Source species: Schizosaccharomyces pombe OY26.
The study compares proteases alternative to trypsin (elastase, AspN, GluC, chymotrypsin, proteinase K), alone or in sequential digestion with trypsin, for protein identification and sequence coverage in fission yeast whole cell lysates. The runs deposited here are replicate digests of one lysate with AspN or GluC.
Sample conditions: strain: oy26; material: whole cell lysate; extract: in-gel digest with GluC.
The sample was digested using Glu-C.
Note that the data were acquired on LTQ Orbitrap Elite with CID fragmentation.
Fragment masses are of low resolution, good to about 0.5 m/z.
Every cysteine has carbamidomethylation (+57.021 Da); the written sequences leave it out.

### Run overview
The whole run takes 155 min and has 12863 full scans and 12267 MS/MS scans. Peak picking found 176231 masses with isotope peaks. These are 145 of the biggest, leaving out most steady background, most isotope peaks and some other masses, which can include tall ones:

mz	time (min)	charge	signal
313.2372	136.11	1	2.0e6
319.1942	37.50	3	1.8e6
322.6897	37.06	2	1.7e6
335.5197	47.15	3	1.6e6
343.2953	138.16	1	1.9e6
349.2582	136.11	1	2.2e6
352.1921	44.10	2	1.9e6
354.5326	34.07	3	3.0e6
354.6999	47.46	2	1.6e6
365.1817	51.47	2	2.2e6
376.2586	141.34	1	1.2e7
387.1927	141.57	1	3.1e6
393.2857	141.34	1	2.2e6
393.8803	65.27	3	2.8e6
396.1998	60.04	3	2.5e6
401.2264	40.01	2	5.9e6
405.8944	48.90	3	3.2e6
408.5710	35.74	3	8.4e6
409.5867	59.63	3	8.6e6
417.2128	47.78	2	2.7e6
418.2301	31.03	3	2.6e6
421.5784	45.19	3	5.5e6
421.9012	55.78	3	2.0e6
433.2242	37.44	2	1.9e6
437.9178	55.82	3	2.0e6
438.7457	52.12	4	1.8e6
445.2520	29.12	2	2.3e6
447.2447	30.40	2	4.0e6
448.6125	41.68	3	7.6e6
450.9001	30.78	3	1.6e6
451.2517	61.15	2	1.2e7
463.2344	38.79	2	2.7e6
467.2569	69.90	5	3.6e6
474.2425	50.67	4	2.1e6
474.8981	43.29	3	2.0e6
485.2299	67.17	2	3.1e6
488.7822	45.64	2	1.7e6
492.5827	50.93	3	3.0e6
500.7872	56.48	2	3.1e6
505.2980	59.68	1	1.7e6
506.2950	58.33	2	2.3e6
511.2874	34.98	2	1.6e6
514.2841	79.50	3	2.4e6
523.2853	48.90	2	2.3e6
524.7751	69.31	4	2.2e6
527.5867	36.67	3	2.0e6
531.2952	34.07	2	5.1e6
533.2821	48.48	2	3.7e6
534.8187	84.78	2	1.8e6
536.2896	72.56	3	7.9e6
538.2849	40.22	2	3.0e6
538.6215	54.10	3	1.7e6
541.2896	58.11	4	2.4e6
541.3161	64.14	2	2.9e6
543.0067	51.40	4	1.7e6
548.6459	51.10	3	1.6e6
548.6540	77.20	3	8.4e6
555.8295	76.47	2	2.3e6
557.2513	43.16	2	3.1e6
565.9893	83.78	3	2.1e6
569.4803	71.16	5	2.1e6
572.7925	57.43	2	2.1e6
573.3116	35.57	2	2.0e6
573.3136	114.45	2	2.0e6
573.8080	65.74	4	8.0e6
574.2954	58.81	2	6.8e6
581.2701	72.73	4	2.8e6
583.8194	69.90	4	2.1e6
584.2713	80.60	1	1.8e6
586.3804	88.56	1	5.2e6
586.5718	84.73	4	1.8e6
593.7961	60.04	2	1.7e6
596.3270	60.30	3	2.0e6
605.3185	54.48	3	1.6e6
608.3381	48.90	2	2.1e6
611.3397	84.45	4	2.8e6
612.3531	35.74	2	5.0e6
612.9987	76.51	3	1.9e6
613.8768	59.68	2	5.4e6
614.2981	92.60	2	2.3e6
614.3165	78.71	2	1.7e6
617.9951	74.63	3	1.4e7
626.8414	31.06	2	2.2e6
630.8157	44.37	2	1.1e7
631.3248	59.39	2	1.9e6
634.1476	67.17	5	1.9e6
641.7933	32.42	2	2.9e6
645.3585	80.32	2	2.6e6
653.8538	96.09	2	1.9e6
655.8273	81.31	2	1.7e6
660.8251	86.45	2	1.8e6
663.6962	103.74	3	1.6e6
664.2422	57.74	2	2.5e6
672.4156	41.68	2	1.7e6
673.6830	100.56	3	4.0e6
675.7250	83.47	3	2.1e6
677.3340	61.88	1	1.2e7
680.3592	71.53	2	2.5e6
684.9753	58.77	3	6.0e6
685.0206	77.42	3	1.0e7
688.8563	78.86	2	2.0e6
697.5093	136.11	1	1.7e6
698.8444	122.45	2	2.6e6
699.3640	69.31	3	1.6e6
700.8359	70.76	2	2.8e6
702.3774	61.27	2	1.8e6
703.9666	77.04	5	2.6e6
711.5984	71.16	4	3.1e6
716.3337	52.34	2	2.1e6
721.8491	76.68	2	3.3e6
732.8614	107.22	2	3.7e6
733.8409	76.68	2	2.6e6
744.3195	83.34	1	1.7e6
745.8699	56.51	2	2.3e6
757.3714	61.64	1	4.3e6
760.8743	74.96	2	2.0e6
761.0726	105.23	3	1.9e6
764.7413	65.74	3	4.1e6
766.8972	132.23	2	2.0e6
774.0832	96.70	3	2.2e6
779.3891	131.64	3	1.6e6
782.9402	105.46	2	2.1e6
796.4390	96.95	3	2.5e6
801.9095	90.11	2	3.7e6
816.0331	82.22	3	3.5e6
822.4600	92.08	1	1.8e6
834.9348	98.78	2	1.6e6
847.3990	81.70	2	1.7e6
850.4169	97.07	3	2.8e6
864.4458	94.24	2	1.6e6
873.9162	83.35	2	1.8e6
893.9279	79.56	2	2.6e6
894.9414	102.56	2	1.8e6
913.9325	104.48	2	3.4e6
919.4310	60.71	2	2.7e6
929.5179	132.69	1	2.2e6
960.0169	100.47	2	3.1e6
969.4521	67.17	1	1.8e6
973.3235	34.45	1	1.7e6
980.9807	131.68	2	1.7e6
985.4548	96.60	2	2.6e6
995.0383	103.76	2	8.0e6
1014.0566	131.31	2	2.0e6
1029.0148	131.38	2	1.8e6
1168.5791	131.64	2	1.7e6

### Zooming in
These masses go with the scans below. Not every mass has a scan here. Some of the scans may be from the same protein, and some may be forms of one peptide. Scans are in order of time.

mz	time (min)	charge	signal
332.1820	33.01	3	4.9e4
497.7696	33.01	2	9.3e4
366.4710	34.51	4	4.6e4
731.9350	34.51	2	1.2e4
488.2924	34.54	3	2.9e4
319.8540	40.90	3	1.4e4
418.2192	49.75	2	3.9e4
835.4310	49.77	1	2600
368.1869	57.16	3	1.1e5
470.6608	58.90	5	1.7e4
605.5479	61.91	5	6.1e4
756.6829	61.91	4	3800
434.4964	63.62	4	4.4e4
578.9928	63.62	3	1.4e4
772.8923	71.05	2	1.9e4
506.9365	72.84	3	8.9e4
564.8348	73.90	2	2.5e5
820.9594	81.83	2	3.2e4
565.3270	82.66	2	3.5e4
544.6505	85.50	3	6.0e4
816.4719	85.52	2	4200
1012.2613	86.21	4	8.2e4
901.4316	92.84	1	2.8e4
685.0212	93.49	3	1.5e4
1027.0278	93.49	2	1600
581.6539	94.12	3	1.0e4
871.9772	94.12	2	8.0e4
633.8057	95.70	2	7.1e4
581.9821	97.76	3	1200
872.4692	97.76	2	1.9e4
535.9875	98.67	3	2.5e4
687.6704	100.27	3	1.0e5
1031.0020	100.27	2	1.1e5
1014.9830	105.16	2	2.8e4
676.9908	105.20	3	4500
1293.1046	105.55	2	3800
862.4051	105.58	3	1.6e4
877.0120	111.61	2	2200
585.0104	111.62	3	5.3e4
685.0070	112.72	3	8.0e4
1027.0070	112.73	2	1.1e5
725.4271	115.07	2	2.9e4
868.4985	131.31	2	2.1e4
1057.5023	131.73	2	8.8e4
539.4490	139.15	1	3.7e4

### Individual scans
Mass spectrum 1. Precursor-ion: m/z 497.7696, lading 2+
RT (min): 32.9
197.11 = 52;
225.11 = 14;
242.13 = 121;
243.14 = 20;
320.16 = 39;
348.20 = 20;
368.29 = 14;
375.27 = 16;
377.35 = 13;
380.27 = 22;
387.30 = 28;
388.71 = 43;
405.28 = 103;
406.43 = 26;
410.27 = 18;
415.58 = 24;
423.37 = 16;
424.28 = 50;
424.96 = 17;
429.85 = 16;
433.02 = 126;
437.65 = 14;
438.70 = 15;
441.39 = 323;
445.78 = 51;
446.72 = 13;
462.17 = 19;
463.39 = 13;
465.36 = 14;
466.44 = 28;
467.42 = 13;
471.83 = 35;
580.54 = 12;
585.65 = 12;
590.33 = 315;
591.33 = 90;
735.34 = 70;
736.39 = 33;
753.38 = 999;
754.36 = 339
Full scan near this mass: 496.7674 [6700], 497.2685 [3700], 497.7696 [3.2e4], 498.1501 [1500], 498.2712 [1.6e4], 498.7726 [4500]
Assignment: LKYTNRAE (very high, 99%)
Source protein: Tryptophan synthase (trp2, O13831)
Annotated peaks:
- b2, 242.13
- b3-H2O, 387.30
- b3, 405.28
- b3 isotope, 406.43
- y7²⁺, 441.39
- y5, 590.33
- y5 isotope, 591.33
- y6-H2O, 735.34
- y6, 753.38
- y6 isotope, 754.36

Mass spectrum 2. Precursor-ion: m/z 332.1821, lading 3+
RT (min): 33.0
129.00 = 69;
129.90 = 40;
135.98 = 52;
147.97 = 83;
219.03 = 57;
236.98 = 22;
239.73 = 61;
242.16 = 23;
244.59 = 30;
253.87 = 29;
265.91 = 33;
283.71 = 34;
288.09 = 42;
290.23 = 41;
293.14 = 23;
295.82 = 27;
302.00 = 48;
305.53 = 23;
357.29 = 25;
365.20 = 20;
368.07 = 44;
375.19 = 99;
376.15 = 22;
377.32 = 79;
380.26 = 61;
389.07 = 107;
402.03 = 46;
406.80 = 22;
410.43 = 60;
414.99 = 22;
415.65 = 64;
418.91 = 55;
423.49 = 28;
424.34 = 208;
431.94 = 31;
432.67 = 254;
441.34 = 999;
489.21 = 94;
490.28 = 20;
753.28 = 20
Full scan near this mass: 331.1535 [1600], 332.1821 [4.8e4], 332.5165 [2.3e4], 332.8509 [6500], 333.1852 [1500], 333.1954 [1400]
Same neutral mass as scan 1, at another charge and at about the same time. The peaks in common include scan 1's b2, y6 and y7²⁺.
Assignment: LKYTNRAE (very high, 99%)
Source protein: Tryptophan synthase (trp2, O13831)
Annotated peaks:
- imm Y, 135.98
- y1, 147.97
- y2, 219.03
- b2, 242.16
- y5²⁺, 295.82
- y3, 375.19
- y3 isotope, 376.15
- b6²⁺, 389.07
- b7²⁺, 424.34
- y7-NH3²⁺ or y7-H2O²⁺, 432.67
- y7²⁺, 441.34
- y4, 489.21
- y4 isotope, 490.28
- y6, 753.28

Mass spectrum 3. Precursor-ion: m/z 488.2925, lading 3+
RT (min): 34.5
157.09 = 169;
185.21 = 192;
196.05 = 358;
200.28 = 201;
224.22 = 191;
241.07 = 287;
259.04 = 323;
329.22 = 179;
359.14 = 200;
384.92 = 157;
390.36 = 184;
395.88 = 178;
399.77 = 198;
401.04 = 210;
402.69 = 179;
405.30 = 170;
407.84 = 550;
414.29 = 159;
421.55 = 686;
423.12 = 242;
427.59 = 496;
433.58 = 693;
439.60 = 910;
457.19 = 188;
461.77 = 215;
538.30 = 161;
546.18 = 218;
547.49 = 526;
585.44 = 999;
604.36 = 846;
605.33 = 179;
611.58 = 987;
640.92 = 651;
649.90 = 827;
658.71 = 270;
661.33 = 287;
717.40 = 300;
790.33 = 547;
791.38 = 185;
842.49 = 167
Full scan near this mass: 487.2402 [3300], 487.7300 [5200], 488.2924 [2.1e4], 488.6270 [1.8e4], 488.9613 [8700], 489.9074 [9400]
Assignment: QIKKTFLKAKEE (high, 95%)
Source protein: Tryptophan synthase (trp2, O13831)
Annotated peaks:
- b2-H2O, 224.22
- y6²⁺, 359.14
- y3, 405.30
- b11³⁺, 439.60
- y9²⁺, 547.49
- y5, 604.36
- y5 isotope, 605.33
- y10²⁺, 611.58
- b11²⁺, 658.71
- y6, 717.40

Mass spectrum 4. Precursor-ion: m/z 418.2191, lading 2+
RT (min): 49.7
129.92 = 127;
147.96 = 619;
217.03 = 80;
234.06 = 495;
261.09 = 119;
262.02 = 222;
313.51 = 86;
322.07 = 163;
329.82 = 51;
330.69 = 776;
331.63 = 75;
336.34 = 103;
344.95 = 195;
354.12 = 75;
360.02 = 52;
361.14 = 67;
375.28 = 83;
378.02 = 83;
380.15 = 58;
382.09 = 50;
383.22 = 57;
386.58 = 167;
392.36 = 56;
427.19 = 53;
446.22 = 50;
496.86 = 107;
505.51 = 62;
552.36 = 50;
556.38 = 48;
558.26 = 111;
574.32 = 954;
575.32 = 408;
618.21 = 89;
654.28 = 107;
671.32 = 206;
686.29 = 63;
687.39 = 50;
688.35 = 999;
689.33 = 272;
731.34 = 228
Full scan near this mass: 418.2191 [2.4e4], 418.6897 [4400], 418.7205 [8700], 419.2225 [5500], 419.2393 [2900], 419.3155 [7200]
Assignment: NFKNALE (high, 95%)
Source protein: Heat shock protein 70 homolog lhs1 (SPAC1F5.06, Q10061)
Annotated peaks:
- y1-H2O, 129.92
- y1, 147.96
- a2, 234.06
- y2, 261.09
- b2, 262.02
- y6²⁺, 361.14
- y4, 446.22
- y5-H2O, 556.38
- b5-NH3, 558.26
- y5, 574.32
- b6-NH3, 671.32
- b6, 688.35
- b6 isotope, 689.33

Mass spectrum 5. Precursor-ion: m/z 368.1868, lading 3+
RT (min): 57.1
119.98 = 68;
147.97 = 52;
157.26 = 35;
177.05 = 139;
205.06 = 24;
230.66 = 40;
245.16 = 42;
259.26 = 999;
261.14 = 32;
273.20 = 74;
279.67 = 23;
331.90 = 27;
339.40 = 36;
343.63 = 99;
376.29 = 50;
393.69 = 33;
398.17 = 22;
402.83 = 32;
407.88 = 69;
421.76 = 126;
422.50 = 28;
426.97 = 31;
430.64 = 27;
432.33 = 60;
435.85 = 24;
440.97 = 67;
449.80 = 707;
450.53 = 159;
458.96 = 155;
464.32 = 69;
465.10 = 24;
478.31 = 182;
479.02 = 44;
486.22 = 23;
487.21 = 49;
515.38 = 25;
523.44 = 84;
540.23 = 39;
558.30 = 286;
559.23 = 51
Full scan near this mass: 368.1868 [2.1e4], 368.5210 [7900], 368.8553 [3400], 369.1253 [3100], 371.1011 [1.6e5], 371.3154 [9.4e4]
Assignment: GFRALCHLE (very high, 99%)
Source protein: Tryptophan synthase (trp2, O13831)
Annotated peaks:
- y1, 147.97
- a2, 177.05
- b2, 205.06
- y2, 261.14
- y3, 398.17
- b7²⁺, 421.76
- b4, 432.33
- y7²⁺, 449.80
- b8²⁺, 478.31
- y8²⁺, 523.44
- y4, 558.30
- y4 isotope, 559.23

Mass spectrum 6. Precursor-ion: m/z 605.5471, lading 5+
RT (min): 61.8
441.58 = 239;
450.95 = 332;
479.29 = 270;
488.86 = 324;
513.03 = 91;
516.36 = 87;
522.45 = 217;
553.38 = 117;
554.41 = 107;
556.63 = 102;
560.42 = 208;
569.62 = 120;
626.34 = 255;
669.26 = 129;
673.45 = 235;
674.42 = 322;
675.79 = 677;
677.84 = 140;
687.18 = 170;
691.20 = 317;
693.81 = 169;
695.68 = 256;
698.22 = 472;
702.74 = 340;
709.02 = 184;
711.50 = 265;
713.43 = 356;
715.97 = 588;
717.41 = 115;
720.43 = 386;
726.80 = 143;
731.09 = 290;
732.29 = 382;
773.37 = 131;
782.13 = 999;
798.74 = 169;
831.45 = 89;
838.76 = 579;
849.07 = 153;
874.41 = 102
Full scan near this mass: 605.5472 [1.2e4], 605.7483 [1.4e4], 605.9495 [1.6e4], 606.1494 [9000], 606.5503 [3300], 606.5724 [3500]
Assignment: LAKKLPKDKDIVITISGRGDKDVQSVAE (high, 90%)
Source protein: Tryptophan synthase (trp2, O13831)
Annotated peaks:
- b10²⁺, 569.62
- y13²⁺, 674.42
- y14²⁺, 731.09
- b13²⁺, 732.29

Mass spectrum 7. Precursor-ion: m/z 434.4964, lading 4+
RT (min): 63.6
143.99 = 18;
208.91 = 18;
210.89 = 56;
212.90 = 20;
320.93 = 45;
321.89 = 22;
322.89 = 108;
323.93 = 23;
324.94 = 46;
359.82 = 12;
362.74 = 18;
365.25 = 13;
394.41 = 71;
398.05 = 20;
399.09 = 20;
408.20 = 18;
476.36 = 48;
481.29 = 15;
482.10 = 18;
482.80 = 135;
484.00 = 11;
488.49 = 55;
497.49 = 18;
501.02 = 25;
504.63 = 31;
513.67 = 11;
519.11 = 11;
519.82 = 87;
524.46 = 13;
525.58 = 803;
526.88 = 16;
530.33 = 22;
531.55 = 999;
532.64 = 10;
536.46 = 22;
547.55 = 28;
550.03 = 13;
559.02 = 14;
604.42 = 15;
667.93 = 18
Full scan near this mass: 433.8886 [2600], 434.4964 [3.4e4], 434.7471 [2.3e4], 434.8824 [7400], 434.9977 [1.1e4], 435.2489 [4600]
Assignment: (ac)-TEQIKKTFLKAKEE (high, 95%)
Source protein: Tryptophan synthase (trp2, O13831)
Annotated peaks:
- y8³⁺, 322.89
- y4, 476.36
- y12³⁺, 488.49
- y13-H2O³⁺, 525.58
- y13³⁺, 531.55
- y9²⁺, 547.55

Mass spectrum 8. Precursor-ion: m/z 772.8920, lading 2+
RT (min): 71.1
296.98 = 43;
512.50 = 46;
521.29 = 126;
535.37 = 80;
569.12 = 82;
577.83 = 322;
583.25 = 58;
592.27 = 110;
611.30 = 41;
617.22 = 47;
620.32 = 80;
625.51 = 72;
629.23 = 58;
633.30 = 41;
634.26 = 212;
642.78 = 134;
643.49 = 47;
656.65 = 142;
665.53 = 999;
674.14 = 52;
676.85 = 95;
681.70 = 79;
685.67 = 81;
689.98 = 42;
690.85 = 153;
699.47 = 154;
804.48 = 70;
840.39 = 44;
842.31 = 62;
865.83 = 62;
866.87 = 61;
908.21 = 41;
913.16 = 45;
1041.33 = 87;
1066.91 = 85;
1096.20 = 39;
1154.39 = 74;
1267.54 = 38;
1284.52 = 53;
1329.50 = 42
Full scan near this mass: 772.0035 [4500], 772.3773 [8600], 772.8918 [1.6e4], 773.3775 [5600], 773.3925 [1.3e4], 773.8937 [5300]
Assignment: unassigned

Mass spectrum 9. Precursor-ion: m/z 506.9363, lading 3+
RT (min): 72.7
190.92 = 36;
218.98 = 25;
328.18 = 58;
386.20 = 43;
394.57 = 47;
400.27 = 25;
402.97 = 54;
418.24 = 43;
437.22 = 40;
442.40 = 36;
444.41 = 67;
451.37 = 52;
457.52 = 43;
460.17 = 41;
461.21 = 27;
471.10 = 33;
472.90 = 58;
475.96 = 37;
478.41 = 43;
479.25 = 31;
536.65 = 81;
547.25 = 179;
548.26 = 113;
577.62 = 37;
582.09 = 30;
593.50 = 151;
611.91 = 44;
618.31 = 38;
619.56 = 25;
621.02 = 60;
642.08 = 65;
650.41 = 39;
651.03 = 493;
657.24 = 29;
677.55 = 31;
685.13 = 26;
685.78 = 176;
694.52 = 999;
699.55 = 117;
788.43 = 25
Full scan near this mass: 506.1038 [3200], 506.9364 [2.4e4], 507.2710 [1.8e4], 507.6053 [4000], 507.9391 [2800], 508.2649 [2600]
Assignment: MSDNALRLASAKLE (very high, 99%)
Source protein: Heat shock protein 70 homolog lhs1 (SPAC1F5.06, Q10061)
Annotated peaks:
- b2, 218.98
- y8²⁺, 444.41
- b8²⁺, 451.37
- y4, 460.17
- y10²⁺, 536.65
- y5, 547.25
- y11²⁺, 593.50
- y6, 618.31
- y12²⁺, 651.03
- y13²⁺, 694.52
- b7, 788.43

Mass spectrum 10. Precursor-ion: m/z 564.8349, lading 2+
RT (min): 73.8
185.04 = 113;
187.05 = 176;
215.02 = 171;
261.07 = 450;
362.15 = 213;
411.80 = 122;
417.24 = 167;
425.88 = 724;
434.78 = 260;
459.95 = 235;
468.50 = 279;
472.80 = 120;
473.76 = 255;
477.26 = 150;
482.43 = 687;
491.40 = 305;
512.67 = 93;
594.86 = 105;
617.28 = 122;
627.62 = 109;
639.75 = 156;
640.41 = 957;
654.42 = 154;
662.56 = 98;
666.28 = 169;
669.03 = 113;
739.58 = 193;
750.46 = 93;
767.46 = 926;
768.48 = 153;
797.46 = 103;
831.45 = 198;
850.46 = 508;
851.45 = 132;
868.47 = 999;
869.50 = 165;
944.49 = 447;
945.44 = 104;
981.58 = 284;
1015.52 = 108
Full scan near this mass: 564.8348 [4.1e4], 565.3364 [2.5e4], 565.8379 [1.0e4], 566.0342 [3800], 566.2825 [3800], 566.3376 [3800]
Assignment: IALKNNITLE (very high, 99%)
Source protein: Tryptophan synthase (trp2, O13831)
Annotated peaks:
- b2, 185.04
- y2, 261.07
- y3, 362.15
- b8²⁺, 434.78
- y8²⁺, 472.80
- b9²⁺, 491.40
- b6, 654.42
- b7-NH3, 750.46
- b7, 767.46
- b7 isotope, 768.48
- y7, 831.45
- b8-H2O, 850.46
- b8, 868.47
- b8 isotope, 869.50
- y8, 944.49
- y8 isotope, 945.44
- b9, 981.58
- y9, 1015.52

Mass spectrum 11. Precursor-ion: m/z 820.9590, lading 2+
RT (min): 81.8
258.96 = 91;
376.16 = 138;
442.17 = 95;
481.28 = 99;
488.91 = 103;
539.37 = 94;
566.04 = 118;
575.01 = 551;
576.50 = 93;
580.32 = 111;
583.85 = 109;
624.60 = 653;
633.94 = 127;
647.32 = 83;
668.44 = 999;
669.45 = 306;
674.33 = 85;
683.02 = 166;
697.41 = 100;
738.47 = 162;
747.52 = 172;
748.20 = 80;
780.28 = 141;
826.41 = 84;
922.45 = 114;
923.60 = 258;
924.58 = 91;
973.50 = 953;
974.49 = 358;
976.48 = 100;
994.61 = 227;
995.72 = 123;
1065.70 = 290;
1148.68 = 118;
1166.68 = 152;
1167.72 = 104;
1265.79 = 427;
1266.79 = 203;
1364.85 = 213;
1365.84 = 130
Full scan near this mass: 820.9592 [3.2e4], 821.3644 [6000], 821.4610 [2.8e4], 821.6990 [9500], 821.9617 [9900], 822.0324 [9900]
Assignment: LILKAEPGTAATVVEE (very high, 99%)
Source protein: Tryptophan synthase (trp2, O13831)
Annotated peaks:
- y3, 376.16
- b5, 539.37
- b12-H2O²⁺, 575.01
- y5, 576.50
- b12²⁺, 583.85
- y6, 647.32
- b6, 668.44
- b6 isotope, 669.45
- b14²⁺, 683.02
- b7-H2O, 747.52
- b9, 923.60
- b9 isotope, 924.58
- y10, 973.50
- y10 isotope, 974.49
- b10, 994.61
- b10 isotope, 995.72
- b11, 1065.70
- b12-H2O, 1148.68
- b12, 1166.68
- b12 isotope, 1167.72
- b13, 1265.79
- b13 isotope, 1266.79
- b14, 1364.85
- b14 isotope, 1365.84

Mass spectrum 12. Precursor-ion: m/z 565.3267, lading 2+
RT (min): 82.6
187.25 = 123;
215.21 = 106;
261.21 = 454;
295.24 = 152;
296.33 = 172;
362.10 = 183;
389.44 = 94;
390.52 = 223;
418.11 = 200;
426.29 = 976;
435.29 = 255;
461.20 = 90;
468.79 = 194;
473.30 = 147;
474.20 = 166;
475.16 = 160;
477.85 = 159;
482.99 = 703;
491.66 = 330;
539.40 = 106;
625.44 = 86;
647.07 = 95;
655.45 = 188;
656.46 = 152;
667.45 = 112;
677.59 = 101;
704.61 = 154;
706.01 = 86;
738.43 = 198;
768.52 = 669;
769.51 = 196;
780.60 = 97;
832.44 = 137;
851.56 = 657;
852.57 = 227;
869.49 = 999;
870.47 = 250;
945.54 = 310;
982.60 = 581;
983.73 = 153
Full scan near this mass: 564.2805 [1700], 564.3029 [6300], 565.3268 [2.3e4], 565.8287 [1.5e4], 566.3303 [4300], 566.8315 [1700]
Relative to scan 10, the neutral mass is about 0.98 Da heavier. The peaks in common include scan 10's y2, y3 and y8²⁺.
Assignment: IALKNN(deam)ITLE (low, 60%); or IALKN(deam)NITLE (low, 40%)
Source protein: Tryptophan synthase (trp2, O13831)
Annotated peaks for the leading candidate:
- y2, 261.21
- y3, 362.10
- b4, 426.29
- b8²⁺, 435.29
- y8²⁺, 473.30
- b6, 655.45
- b7, 768.52
- b7 isotope, 769.51
- y7, 832.44
- b8-H2O, 851.56
- b8-H2O isotope, 852.57
- b8, 869.49
- b8 isotope, 870.47
- y8, 945.54
- b9, 982.60
- b9 isotope, 983.73

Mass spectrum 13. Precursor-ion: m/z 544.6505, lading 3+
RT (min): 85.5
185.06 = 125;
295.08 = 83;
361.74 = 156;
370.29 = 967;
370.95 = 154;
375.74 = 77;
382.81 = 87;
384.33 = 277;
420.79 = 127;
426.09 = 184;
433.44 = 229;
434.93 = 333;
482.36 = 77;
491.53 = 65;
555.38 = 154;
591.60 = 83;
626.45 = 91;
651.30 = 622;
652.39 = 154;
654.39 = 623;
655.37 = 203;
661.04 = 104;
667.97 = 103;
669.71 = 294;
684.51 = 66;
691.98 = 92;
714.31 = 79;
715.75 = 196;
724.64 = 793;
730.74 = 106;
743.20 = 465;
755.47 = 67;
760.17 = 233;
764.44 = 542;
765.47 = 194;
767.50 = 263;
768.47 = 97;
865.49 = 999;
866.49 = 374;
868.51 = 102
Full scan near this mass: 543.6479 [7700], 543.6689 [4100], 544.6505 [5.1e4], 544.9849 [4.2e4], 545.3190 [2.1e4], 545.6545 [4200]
Relative to scan 10, the neutral mass is about 503.27 Da heavier. Recurring here: that scan's b2, b6, b7, b8, b8²⁺ and b9²⁺. Shifted by that mass, divided by the ion's charge: scan 10's y2 to 764.44 (y6 here), y3 to 865.49 (y7 here), y8²⁺ to 724.64 (y12²⁺ here).
Assignment: IALKNNITLEKVFE (very high, 99%)
Source protein: Tryptophan synthase (trp2, O13831)
Annotated peaks:
- b2, 185.06
- y2, 295.08
- y6²⁺, 382.81
- b7²⁺, 384.33
- y7²⁺, 433.44
- b8²⁺, 434.93
- b9-H2O²⁺, 482.36
- b9²⁺, 491.53
- y5, 651.30
- y5 isotope, 652.39
- b6, 654.39
- b6 isotope, 655.37
- y11²⁺, 667.97
- b12²⁺, 669.71
- y12²⁺, 724.64
- b13²⁺, 743.20
- y13²⁺, 760.17
- y6, 764.44
- y6 isotope, 765.47
- b7, 767.50
- b7 isotope, 768.47
- y7, 865.49
- y7 isotope, 866.49
- b8, 868.51

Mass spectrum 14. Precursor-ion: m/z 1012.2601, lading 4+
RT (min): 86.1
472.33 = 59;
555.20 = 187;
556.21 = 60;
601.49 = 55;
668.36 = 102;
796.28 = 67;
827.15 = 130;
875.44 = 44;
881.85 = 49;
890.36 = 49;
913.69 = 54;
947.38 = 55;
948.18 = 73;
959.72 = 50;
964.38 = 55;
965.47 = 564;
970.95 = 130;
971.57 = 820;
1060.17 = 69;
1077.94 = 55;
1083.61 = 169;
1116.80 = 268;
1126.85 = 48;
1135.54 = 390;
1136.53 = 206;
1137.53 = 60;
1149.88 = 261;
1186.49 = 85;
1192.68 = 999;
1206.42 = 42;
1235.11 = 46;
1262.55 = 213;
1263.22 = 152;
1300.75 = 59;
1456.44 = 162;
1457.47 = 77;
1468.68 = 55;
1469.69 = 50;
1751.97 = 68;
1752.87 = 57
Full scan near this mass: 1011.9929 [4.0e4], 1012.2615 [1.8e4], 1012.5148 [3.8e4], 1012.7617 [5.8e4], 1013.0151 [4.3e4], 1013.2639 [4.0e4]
Assignment: YCKYLTKEDPSAPVPKQFQSGGSVATAPPAAVVEPINE (high, 90%)
Source protein: Tryptophan synthase (trp2, O13831)
Annotated peaks:
- y4, 472.33
- b14²⁺, 827.15
- b15²⁺, 875.44
- b24³⁺, 890.36
- b27-H2O³⁺ or b27-NH3³⁺, 965.47
- b27³⁺, 971.57
- b31³⁺, 1083.61
- y11, 1135.54
- y11 isotope, 1136.53
- b34-H2O³⁺, 1186.49
- b34³⁺, 1192.68
- y12, 1206.42
- b36³⁺, 1262.55
- b27²⁺ or b12, 1456.44

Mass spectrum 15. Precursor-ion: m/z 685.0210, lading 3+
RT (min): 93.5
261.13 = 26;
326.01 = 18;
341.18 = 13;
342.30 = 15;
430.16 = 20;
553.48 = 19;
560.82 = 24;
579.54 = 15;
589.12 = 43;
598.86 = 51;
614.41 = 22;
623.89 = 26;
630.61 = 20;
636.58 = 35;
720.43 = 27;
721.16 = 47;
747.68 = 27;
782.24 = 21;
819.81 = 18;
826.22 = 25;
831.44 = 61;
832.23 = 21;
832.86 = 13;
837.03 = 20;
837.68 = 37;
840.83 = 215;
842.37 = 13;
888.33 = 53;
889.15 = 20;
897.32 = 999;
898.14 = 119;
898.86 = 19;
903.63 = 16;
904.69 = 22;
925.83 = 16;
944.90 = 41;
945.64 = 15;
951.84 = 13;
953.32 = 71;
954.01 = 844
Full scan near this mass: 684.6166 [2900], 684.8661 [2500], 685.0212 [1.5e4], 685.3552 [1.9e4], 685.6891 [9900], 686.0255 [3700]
Assignment: TKILKNDSVESYDWLIE (high, 85%)
Source protein: Heat shock protein 70 homolog lhs1 (SPAC1F5.06, Q10061)
Annotated peaks:
- y2, 261.13
- b13²⁺, 747.68
- b14-H2O²⁺, 831.44
- b14²⁺, 840.83
- b15²⁺, 897.32

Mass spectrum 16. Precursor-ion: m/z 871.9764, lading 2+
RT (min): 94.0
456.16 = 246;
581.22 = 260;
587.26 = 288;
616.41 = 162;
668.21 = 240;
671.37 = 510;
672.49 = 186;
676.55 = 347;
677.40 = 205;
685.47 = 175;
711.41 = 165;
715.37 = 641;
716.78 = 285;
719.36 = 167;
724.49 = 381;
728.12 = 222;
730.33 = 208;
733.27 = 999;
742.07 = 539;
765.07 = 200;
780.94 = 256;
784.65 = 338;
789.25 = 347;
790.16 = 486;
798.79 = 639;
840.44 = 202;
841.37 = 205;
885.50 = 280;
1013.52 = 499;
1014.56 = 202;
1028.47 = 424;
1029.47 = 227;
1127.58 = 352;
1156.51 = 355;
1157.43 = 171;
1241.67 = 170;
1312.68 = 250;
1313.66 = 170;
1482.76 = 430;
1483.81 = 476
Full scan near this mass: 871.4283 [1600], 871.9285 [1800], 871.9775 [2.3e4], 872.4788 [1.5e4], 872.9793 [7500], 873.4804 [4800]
Assignment: TIKIMQGLQNGGAGIIE (very high, 99%)
Source protein: Tryptophan synthase (trp2, O13831)
Annotated peaks:
- b4, 456.16
- b5, 587.26
- y7, 616.41
- b14²⁺, 685.47
- b6, 715.37
- y8, 730.33
- b15²⁺, 742.07
- y15²⁺, 765.07
- y9-H2O, 840.44
- y9-NH3, 841.37
- b8, 885.50
- b9, 1013.52
- b9 isotope, 1014.56
- y11, 1028.47
- y11 isotope, 1029.47
- b10, 1127.58
- y12, 1156.51
- y12 isotope, 1157.43
- b12, 1241.67
- b13, 1312.68
- b13 isotope, 1313.66
- b15, 1482.76
- b15 isotope, 1483.81

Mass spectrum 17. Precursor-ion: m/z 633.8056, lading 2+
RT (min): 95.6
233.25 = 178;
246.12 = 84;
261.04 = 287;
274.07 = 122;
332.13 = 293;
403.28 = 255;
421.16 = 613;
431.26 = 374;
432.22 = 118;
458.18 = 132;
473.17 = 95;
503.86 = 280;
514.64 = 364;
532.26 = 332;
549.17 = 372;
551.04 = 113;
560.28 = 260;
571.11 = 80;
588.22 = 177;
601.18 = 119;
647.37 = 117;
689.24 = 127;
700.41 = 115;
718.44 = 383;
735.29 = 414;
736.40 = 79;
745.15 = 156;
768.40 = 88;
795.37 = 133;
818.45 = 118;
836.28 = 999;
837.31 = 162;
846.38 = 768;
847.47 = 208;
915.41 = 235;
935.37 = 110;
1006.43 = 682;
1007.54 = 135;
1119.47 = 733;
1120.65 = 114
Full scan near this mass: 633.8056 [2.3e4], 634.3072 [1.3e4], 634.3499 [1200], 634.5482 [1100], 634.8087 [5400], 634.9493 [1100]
Assignment: FIAVTDAQCLE (very high, 98%)
Source protein: Tryptophan synthase (trp2, O13831)
Annotated peaks:
- a2, 233.25
- y2 or b2, 261.04
- b3, 332.13
- a4, 403.28
- y3, 421.16
- b4, 431.26
- b4 isotope, 432.22
- b5, 532.26
- y4, 549.17
- b6, 647.37
- b7-H2O, 700.41
- b7, 718.44
- y6, 735.29
- y6 isotope, 736.40
- y7, 836.28
- y7 isotope, 837.31
- b8, 846.38
- b8 isotope, 847.47
- y8, 935.37
- y9, 1006.43
- y9 isotope, 1007.54
- y10, 1119.47
- y10 isotope, 1120.65

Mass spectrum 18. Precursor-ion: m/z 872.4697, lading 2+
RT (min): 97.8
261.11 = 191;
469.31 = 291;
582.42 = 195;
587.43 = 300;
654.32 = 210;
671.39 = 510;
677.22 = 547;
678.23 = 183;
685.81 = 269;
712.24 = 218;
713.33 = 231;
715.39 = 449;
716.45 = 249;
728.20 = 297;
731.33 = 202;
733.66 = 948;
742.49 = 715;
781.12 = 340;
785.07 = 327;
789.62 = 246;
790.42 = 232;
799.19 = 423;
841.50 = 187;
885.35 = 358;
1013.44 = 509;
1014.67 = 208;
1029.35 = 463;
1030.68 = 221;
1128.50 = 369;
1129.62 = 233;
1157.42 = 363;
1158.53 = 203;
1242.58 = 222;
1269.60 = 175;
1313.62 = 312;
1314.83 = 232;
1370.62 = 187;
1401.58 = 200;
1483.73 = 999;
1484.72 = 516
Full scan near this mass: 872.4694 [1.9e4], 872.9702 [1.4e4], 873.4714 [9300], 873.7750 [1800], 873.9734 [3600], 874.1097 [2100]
Relative to scan 16, the neutral mass is about 0.99 Da heavier. The peaks in common include scan 16's b5, b6, b8, b9, b14²⁺ and b15²⁺.
Assignment: TIKIMQGLQN(deam)GGAGIIE (very high, 98%)
Source protein: Tryptophan synthase (trp2, O13831)
Annotated peaks:
- y2, 261.11
- b5, 587.43
- b14²⁺, 685.81
- y8-H2O, 713.33
- b6, 715.39
- b6 isotope, 716.45
- y8, 731.33
- b15²⁺, 742.49
- b16²⁺, 799.19
- b8, 885.35
- b9, 1013.44
- y11, 1029.35
- b10, 1128.50
- b10 isotope, 1129.62
- y12, 1157.42
- y12 isotope, 1158.53
- b12, 1242.58
- b13, 1313.62
- b14, 1370.62
- y14, 1401.58
- b15, 1483.73
- b15 isotope, 1484.72

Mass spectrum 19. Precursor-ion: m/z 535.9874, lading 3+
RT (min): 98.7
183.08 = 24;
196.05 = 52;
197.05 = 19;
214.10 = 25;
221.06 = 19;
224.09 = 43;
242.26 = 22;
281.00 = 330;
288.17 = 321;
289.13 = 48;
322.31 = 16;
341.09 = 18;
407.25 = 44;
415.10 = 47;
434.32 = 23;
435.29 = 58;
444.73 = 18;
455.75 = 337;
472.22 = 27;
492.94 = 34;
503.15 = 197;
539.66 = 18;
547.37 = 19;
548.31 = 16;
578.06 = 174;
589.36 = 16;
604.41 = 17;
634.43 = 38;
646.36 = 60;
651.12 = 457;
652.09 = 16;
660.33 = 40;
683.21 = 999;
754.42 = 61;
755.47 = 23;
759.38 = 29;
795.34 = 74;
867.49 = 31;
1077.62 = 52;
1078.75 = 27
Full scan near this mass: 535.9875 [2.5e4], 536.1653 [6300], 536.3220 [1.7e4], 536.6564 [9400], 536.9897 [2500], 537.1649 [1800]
Assignment: QLPILGPKIGWDLR (very high, 99%)
Source protein: Tryptophan synthase (trp2, O13831)
Annotated peaks:
- a2, 214.10
- b2-H2O, 224.09
- b2, 242.26
- y2, 288.17
- b4-H2O, 434.32
- y12³⁺, 455.75
- y8²⁺, 492.94
- y10²⁺, 578.06
- y11²⁺, 634.43
- y5, 646.36
- b12-H2O²⁺, 651.12
- y12²⁺, 683.21
- y6, 759.38

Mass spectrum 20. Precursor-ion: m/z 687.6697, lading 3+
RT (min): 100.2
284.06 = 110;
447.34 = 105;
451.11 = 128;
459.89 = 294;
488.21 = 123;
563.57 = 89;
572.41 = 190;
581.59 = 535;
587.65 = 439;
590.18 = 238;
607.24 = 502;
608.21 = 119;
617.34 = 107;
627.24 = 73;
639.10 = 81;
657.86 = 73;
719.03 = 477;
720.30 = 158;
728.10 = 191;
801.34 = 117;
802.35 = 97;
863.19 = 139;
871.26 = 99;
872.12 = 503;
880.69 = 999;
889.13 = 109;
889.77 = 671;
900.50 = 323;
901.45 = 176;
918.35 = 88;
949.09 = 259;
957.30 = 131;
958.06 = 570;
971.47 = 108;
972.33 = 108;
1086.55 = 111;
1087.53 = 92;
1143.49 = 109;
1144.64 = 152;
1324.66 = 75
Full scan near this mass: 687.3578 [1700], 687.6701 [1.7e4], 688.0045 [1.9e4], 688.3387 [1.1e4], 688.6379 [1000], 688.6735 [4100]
Assignment: LGIPFSDAVADGPTICKGNE (very high, 99%)
Source protein: Tryptophan synthase (trp2, O13831)
Annotated peaks:
- b3, 284.06
- y4, 447.34
- y8²⁺, 459.89
- y9²⁺, 488.21
- b12²⁺ or y11-H2O²⁺, 572.41
- y11²⁺, 581.59
- y5-NH3, 590.18
- y5, 607.24
- y5 isotope, 608.21
- b15-H2O²⁺, 719.03
- y6, 720.30
- b15²⁺, 728.10
- b8, 801.34
- b17²⁺, 872.12
- y17²⁺, 889.77
- b9 or b18²⁺, 900.50
- y8, 918.35
- b19²⁺ or y9-H2O, 957.30
- b10, 971.47
- b11, 1086.55
- b11 isotope, 1087.53
- b12 or y11-H2O, 1143.49
- b14-NH3, 1324.66

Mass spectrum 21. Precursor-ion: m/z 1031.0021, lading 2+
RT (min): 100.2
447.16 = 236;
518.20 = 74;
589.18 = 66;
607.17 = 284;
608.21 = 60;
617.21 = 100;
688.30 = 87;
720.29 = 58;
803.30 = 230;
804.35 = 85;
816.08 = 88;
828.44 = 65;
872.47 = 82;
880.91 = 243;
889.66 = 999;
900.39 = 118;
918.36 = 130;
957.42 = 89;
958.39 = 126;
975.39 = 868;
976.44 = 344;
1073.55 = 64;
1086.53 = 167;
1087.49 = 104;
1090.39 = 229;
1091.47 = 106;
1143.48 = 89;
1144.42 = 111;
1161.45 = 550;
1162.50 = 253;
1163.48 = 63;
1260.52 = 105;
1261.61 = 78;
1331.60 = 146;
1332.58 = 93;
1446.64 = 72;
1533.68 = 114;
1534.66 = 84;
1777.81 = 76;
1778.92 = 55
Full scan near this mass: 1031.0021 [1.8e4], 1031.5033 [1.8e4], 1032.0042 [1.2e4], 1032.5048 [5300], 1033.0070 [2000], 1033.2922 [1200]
Same neutral mass as scan 20, at another charge and at about the same time. Shared peaks include that scan's b11, y4, y5, y6, y8 and y17²⁺.
Assignment: LGIPFSDAVADGPTICKGNE (very high, 99%)
Source protein: Tryptophan synthase (trp2, O13831)
Annotated peaks:
- y4, 447.16
- y5-H2O, 589.18
- y5, 607.17
- y5 isotope, 608.21
- y6, 720.29
- y7-H2O, 803.30
- y7-H2O isotope, 804.35
- a9, 872.47
- y17²⁺, 889.66
- b9, 900.39
- y8, 918.36
- y9-H2O or b19²⁺, 957.42
- y9-NH3, 958.39
- y9, 975.39
- y9 isotope, 976.44
- y10-NH3, 1073.55
- b11, 1086.53
- b11 isotope, 1087.49
- y10, 1090.39
- y10 isotope, 1091.47
- b12, 1143.48
- y11-NH3, 1144.42
- y11, 1161.45
- y11 isotope, 1162.50
- y12, 1260.52
- y12 isotope, 1261.61
- y13, 1331.60
- y13 isotope, 1332.58
- y14, 1446.64
- y15, 1533.68
- y15 isotope, 1534.66
- y17, 1777.81
- y17 isotope, 1778.92

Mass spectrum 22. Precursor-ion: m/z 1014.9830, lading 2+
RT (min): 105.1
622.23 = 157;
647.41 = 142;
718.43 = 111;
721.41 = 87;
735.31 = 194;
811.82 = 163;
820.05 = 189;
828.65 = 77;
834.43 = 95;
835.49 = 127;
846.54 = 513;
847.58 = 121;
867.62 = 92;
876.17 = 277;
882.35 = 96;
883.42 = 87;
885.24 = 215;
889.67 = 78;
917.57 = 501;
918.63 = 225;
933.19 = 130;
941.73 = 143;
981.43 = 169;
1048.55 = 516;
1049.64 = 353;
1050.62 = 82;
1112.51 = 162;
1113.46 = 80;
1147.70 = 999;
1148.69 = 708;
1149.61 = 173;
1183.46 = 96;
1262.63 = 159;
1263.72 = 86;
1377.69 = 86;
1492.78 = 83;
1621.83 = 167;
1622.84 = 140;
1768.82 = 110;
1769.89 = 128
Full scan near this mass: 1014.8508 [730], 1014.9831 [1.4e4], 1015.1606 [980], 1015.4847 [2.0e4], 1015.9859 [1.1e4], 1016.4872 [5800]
Assignment: TLLYRAQAMVDDDEFLE (very high, 99%)
Source protein: Heat shock protein 70 homolog lhs1 (SPAC1F5.06, Q10061)
Annotated peaks:
- b5, 647.41
- b6, 718.43
- b7-H2O, 828.65
- b7, 846.54
- b7 isotope, 847.58
- y7, 882.35
- b15²⁺, 885.24
- a8, 889.67
- b8, 917.57
- b8 isotope, 918.63
- b16²⁺, 941.73
- y8, 981.43
- b9, 1048.55
- b9 isotope, 1049.64
- y9, 1112.51
- y9 isotope, 1113.46
- b10, 1147.70
- b10 isotope, 1148.69
- y10, 1183.46
- b11, 1262.63
- b11 isotope, 1263.72
- b12, 1377.69
- b13, 1492.78
- b14, 1621.83
- b14 isotope, 1622.84
- b15, 1768.82
- b15 isotope, 1769.89

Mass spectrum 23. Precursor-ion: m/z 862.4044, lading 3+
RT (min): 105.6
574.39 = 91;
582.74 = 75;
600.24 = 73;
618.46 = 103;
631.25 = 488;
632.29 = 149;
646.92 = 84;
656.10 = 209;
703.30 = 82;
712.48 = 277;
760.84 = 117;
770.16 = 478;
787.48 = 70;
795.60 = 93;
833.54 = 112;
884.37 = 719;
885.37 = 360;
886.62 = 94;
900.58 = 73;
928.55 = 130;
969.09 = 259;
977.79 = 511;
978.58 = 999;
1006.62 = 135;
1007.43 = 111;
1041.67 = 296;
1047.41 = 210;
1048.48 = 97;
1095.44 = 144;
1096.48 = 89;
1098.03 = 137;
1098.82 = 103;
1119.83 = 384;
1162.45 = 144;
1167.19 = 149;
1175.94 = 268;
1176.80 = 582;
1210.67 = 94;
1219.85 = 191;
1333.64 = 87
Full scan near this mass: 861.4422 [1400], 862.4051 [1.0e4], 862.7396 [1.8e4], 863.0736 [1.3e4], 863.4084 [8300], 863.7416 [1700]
Assignment: DGQIQDTHSISAGLDYPGVGPELSE (very high, 99%)
Source protein: Tryptophan synthase (trp2, O13831)
Annotated peaks:
- b11-H2O²⁺, 582.74
- b12-H2O²⁺, 618.46
- y6, 631.25
- y6 isotope, 632.29
- b13-H2O²⁺, 646.92
- b13²⁺, 656.10
- b14-H2O²⁺, 703.30
- b14²⁺, 712.48
- b15-H2O²⁺, 760.84
- b15²⁺, 770.16
- y8, 787.48
- y9, 884.37
- y9 isotope, 885.37
- b18²⁺, 928.55
- b19-H2O²⁺, 969.09
- b19²⁺, 977.79
- b20²⁺, 1006.62
- y10, 1047.41
- y10 isotope, 1048.48
- b10, 1095.44
- b10 isotope, 1096.48
- b22²⁺, 1119.83
- y11, 1162.45
- b23-H2O²⁺, 1167.19
- b23²⁺, 1175.94
- b24-H2O²⁺, 1210.67
- b24²⁺, 1219.85

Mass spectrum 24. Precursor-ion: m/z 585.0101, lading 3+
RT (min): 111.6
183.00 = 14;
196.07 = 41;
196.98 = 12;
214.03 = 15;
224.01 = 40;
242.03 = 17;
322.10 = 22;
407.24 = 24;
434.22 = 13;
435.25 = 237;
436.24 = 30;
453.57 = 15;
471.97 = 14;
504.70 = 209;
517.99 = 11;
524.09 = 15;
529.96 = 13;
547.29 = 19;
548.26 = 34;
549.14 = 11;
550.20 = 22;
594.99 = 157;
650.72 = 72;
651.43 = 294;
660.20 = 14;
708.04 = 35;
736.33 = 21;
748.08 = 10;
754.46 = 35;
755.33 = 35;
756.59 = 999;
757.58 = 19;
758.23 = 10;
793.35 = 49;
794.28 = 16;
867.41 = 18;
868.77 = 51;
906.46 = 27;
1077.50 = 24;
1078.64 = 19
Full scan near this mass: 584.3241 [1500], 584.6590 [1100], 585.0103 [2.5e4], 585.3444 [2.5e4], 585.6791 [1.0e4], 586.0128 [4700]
Relative to scan 19, this peptide measures about 147.07 Da heavier. Moved by the same mass, divided by the ion's charge: scan 19's y2 to 435.25 (y3 here), y5 to 793.35 (y6 here), y6 to 906.46 (y7 here), y12²⁺ to 756.59 (y13²⁺ here), y12³⁺ to 504.70 (y13³⁺ here).
Assignment: QLPILGPKIGWDLRF (very high, 99%)
Source protein: Tryptophan synthase (trp2, O13831)
Annotated peaks:
- b2-H2O, 224.01
- y3, 435.25
- y3 isotope, 436.24
- y13³⁺, 504.70
- b5-NH3, 548.26
- b5-NH3 isotope, 549.14
- y4, 550.20
- y10²⁺, 594.99
- y5, 736.33
- y13²⁺, 756.59
- y6, 793.35
- y6 isotope, 794.28
- y7, 906.46

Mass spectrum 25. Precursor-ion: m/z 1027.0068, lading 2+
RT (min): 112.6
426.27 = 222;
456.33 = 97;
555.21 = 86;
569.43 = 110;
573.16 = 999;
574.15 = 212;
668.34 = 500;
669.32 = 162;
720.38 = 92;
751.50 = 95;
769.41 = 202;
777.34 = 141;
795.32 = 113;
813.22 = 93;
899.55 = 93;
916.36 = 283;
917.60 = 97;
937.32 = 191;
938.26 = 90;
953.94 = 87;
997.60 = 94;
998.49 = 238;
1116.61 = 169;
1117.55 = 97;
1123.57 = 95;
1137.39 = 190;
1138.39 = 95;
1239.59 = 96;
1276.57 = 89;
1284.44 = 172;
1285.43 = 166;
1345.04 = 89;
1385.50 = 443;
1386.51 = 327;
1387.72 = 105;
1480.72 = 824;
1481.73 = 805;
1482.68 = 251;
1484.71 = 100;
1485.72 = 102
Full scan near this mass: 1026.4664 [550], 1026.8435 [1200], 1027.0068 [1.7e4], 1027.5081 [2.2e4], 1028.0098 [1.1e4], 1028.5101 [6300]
Assignment: NKNVLVTFVTCGFPNVDE (very high, 99%)
Source protein: Tryptophan synthase (trp2, O13831)
Annotated peaks:
- b4, 456.33
- y5-H2O, 555.21
- b5, 569.43
- y5, 573.16
- y5 isotope, 574.15
- b6, 668.34
- b6 isotope, 669.32
- y6, 720.38
- b7-H2O, 751.50
- b7, 769.41
- y7, 777.34
- b8-NH3, 899.55
- b8, 916.36
- y8, 937.32
- y8 isotope, 938.26
- b9-H2O, 997.60
- b9-NH3, 998.49
- b10, 1116.61
- b10 isotope, 1117.55
- y10, 1137.39
- y10 isotope, 1138.39
- b11, 1276.57
- y11, 1284.44
- y11 isotope, 1285.43
- y12, 1385.50
- y12 isotope, 1386.51
- b13, 1480.72
- b13 isotope, 1481.73
- y13, 1484.71
- y13 isotope, 1485.72

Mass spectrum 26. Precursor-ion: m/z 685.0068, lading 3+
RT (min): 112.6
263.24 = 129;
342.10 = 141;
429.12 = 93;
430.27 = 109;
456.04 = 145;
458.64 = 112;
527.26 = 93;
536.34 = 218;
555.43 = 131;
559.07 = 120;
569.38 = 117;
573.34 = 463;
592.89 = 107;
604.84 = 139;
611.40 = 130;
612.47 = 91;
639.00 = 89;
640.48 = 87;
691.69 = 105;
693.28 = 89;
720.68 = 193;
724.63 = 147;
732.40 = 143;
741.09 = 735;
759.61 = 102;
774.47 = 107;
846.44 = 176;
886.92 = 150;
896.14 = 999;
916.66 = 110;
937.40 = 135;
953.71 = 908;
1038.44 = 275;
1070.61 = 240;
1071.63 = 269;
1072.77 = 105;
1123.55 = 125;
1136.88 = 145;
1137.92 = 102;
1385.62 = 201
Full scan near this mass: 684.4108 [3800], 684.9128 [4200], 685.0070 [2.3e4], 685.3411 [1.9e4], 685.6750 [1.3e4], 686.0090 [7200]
The same neutral mass as scan 25, in a different charge state and at about the same time. The peaks in common include scan 25's b5, b8, y5, y8 and y12.
Assignment: NKNVLVTFVTCGFPNVDE (very high, 99%)
Source protein: Tryptophan synthase (trp2, O13831)
Annotated peaks:
- y2, 263.24
- b10²⁺, 559.07
- b5, 569.38
- y5, 573.34
- b11²⁺, 639.00
- a6, 640.48
- b13²⁺, 741.09
- b15²⁺, 846.44
- b16²⁺, 896.14
- b8, 916.66
- y8, 937.40
- b17²⁺, 953.71
- y9, 1038.44
- y12, 1385.62

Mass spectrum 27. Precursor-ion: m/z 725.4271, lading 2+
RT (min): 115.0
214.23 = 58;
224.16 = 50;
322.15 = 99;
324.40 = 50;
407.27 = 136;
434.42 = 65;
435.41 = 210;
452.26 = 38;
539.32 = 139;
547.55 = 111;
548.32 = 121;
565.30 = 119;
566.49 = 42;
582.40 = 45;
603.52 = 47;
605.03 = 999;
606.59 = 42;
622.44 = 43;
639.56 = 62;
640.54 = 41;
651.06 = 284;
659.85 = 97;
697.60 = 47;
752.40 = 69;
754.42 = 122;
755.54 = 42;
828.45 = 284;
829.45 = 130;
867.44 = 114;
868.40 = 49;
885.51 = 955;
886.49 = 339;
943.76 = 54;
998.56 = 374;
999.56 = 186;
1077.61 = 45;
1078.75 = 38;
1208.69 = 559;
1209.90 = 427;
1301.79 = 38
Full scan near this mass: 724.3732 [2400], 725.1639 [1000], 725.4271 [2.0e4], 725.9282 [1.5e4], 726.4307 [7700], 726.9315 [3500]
Assignment: QLPILGPKIGWDL (very high, 99%)
Source protein: Tryptophan synthase (trp2, O13831)
Annotated peaks:
- a2, 214.23
- b2-H2O, 224.16
- b3-NH3, 322.15
- b4, 452.26
- y10-H2O²⁺ or b5-H2O, 547.55
- b5-NH3, 548.32
- b5, 565.30
- b5 isotope, 566.49
- y11²⁺, 605.03
- b6, 622.44
- b12-H2O²⁺, 651.06
- b12²⁺, 659.85
- y7, 828.45
- y7 isotope, 829.45
- y8-H2O, 867.44
- y8, 885.51
- y8 isotope, 886.49
- y9, 998.56
- y9 isotope, 999.56
- y11, 1208.69
- b12-NH3, 1301.79

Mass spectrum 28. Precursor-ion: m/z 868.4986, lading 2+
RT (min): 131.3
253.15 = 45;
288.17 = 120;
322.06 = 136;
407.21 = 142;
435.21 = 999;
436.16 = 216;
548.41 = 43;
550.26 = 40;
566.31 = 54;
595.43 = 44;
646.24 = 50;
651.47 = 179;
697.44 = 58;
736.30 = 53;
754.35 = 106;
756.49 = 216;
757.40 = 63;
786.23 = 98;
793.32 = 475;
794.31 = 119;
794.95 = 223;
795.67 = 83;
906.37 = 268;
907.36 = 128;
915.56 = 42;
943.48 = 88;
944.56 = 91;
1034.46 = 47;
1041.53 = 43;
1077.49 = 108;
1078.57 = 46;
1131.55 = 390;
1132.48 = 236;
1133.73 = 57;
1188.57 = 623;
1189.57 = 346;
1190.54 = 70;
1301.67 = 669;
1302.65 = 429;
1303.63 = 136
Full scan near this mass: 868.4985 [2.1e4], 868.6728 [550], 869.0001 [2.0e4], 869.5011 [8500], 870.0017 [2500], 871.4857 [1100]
Relative to scan 24, the neutral mass is about 17.03 Da lighter. The peaks in common include scan 24's y4, y5, y6, y7 and y13²⁺.
Assignment: (pyro)-QLPILGPKIGWDLRF (very high, 99%)
Source protein: Tryptophan synthase (trp2, O13831)
Annotated peaks:
- b3 or y2, 322.06
- a4, 407.21
- y3 or b4, 435.21
- b5, 548.41
- y4, 550.26
- y9²⁺, 566.31
- y11²⁺ or b12²⁺, 651.47
- y5, 736.30
- y13²⁺, 756.49
- y6, 793.32
- y6 isotope, 794.31
- y7, 906.37
- y7 isotope, 907.36
- a9, 915.56
- b9, 943.48
- y8, 1034.46
- y9, 1131.55
- y9 isotope, 1132.48
- y10, 1188.57
- y10 isotope, 1189.57
- y11, 1301.67
- y11 isotope, 1302.65

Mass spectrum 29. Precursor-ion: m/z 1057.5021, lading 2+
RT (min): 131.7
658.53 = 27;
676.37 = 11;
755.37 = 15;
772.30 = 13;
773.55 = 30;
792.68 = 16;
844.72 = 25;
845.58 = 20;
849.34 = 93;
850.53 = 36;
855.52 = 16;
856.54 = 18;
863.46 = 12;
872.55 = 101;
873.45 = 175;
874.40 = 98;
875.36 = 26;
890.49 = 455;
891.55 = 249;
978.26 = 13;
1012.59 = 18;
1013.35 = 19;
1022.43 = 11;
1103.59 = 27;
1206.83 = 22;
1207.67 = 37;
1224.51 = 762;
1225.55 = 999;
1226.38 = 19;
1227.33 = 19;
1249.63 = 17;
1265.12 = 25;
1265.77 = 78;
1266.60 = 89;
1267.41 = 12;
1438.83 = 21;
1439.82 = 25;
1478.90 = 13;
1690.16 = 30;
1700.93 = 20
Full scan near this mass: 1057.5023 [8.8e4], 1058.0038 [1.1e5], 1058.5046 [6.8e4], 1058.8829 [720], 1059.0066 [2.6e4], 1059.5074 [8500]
Assignment: SLLTNFDVPDYPLNVYDE (low, 60%)
Source protein: Heat shock protein 70 homolog lhs1 (SPAC1F5.06, Q10061), if the peptide is right
Annotated peaks:
- b6-H2O, 658.53
- b7-H2O, 773.55
- y7, 849.34
- y7 isotope, 850.53
- b8-H2O, 872.55
- b8-NH3, 873.45
- b8-NH3 isotope, 874.40
- b8, 890.49
- b8 isotope, 891.55
- y10-NH3, 1207.67
- y10, 1224.51
- b11, 1265.77
- y12, 1438.83

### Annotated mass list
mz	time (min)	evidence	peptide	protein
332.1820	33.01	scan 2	LKYTNRAE	trp2
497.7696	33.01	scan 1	LKYTNRAE	trp2
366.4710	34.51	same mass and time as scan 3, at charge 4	QIKKTFLKAKEE	trp2
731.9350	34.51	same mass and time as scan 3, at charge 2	QIKKTFLKAKEE	trp2
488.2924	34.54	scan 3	QIKKTFLKAKEE	trp2
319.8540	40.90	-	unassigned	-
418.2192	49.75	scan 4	NFKNALE	SPAC1F5.06
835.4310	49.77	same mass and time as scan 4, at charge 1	NFKNALE	SPAC1F5.06
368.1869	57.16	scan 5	GFRALCHLE	trp2
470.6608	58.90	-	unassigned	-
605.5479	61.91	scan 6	LAKKLPKDKDIVITISGRGDKDVQSVAE	trp2
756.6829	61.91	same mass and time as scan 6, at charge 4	LAKKLPKDKDIVITISGRGDKDVQSVAE	trp2
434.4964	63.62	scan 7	(ac)-TEQIKKTFLKAKEE	trp2
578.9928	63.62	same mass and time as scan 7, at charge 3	(ac)-TEQIKKTFLKAKEE	trp2
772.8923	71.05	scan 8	unassigned	-
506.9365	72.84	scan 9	MSDNALRLASAKLE	SPAC1F5.06
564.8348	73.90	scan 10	IALKNNITLE	trp2
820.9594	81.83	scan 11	LILKAEPGTAATVVEE	trp2
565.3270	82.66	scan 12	IALKNN(deam)ITLE (site uncertain)	trp2
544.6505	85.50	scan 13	IALKNNITLEKVFE	trp2
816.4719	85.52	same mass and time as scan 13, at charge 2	IALKNNITLEKVFE	trp2
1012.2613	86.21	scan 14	YCKYLTKEDPSAPVPKQFQSGGSVATAPPAAVVEPINE	trp2
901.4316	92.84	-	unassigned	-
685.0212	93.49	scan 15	TKILKNDSVESYDWLIE	SPAC1F5.06
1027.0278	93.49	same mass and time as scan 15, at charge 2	TKILKNDSVESYDWLIE	SPAC1F5.06
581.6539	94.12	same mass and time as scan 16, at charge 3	TIKIMQGLQNGGAGIIE	trp2
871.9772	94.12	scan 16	TIKIMQGLQNGGAGIIE	trp2
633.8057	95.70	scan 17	FIAVTDAQCLE	trp2
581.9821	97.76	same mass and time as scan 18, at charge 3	TIKIMQGLQN(deam)GGAGIIE	trp2
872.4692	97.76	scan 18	TIKIMQGLQN(deam)GGAGIIE	trp2
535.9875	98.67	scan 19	QLPILGPKIGWDLR	trp2
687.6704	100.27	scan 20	LGIPFSDAVADGPTICKGNE	trp2
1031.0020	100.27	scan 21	LGIPFSDAVADGPTICKGNE	trp2
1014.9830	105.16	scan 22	TLLYRAQAMVDDDEFLE	SPAC1F5.06
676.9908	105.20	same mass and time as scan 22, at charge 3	TLLYRAQAMVDDDEFLE	SPAC1F5.06
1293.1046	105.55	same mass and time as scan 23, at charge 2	DGQIQDTHSISAGLDYPGVGPELSE	trp2
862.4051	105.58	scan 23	DGQIQDTHSISAGLDYPGVGPELSE	trp2
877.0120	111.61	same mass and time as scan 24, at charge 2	QLPILGPKIGWDLRF	trp2
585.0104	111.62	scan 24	QLPILGPKIGWDLRF	trp2
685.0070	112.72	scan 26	NKNVLVTFVTCGFPNVDE	trp2
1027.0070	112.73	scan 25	NKNVLVTFVTCGFPNVDE	trp2
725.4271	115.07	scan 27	QLPILGPKIGWDL	trp2
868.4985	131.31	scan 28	(pyro)-QLPILGPKIGWDLRF	trp2
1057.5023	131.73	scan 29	SLLTNFDVPDYPLNVYDE (uncertain)	SPAC1F5.06, if the peptide is right
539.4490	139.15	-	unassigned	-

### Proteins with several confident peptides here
- Scans 1, 2, 3, 5, 6, 7, 10, 11, 12, 13, 14, 16, 17, 18, 19, 20, 21, 23, 24, 25, 26, 27 and 28: 17 peptides of Tryptophan synthase (trp2, O13831). These scans cover residues 2-84, 243-296, 585-637 and 655-697 of its 697 residues.
- Scans 4, 9, 15 and 22: 4 peptides of Heat shock protein 70 homolog lhs1 (SPAC1F5.06, Q10061). These scans cover residues 570-583, 604-620, 627-643 and 683-689 of its 848 residues. Scan 29 may belong here too.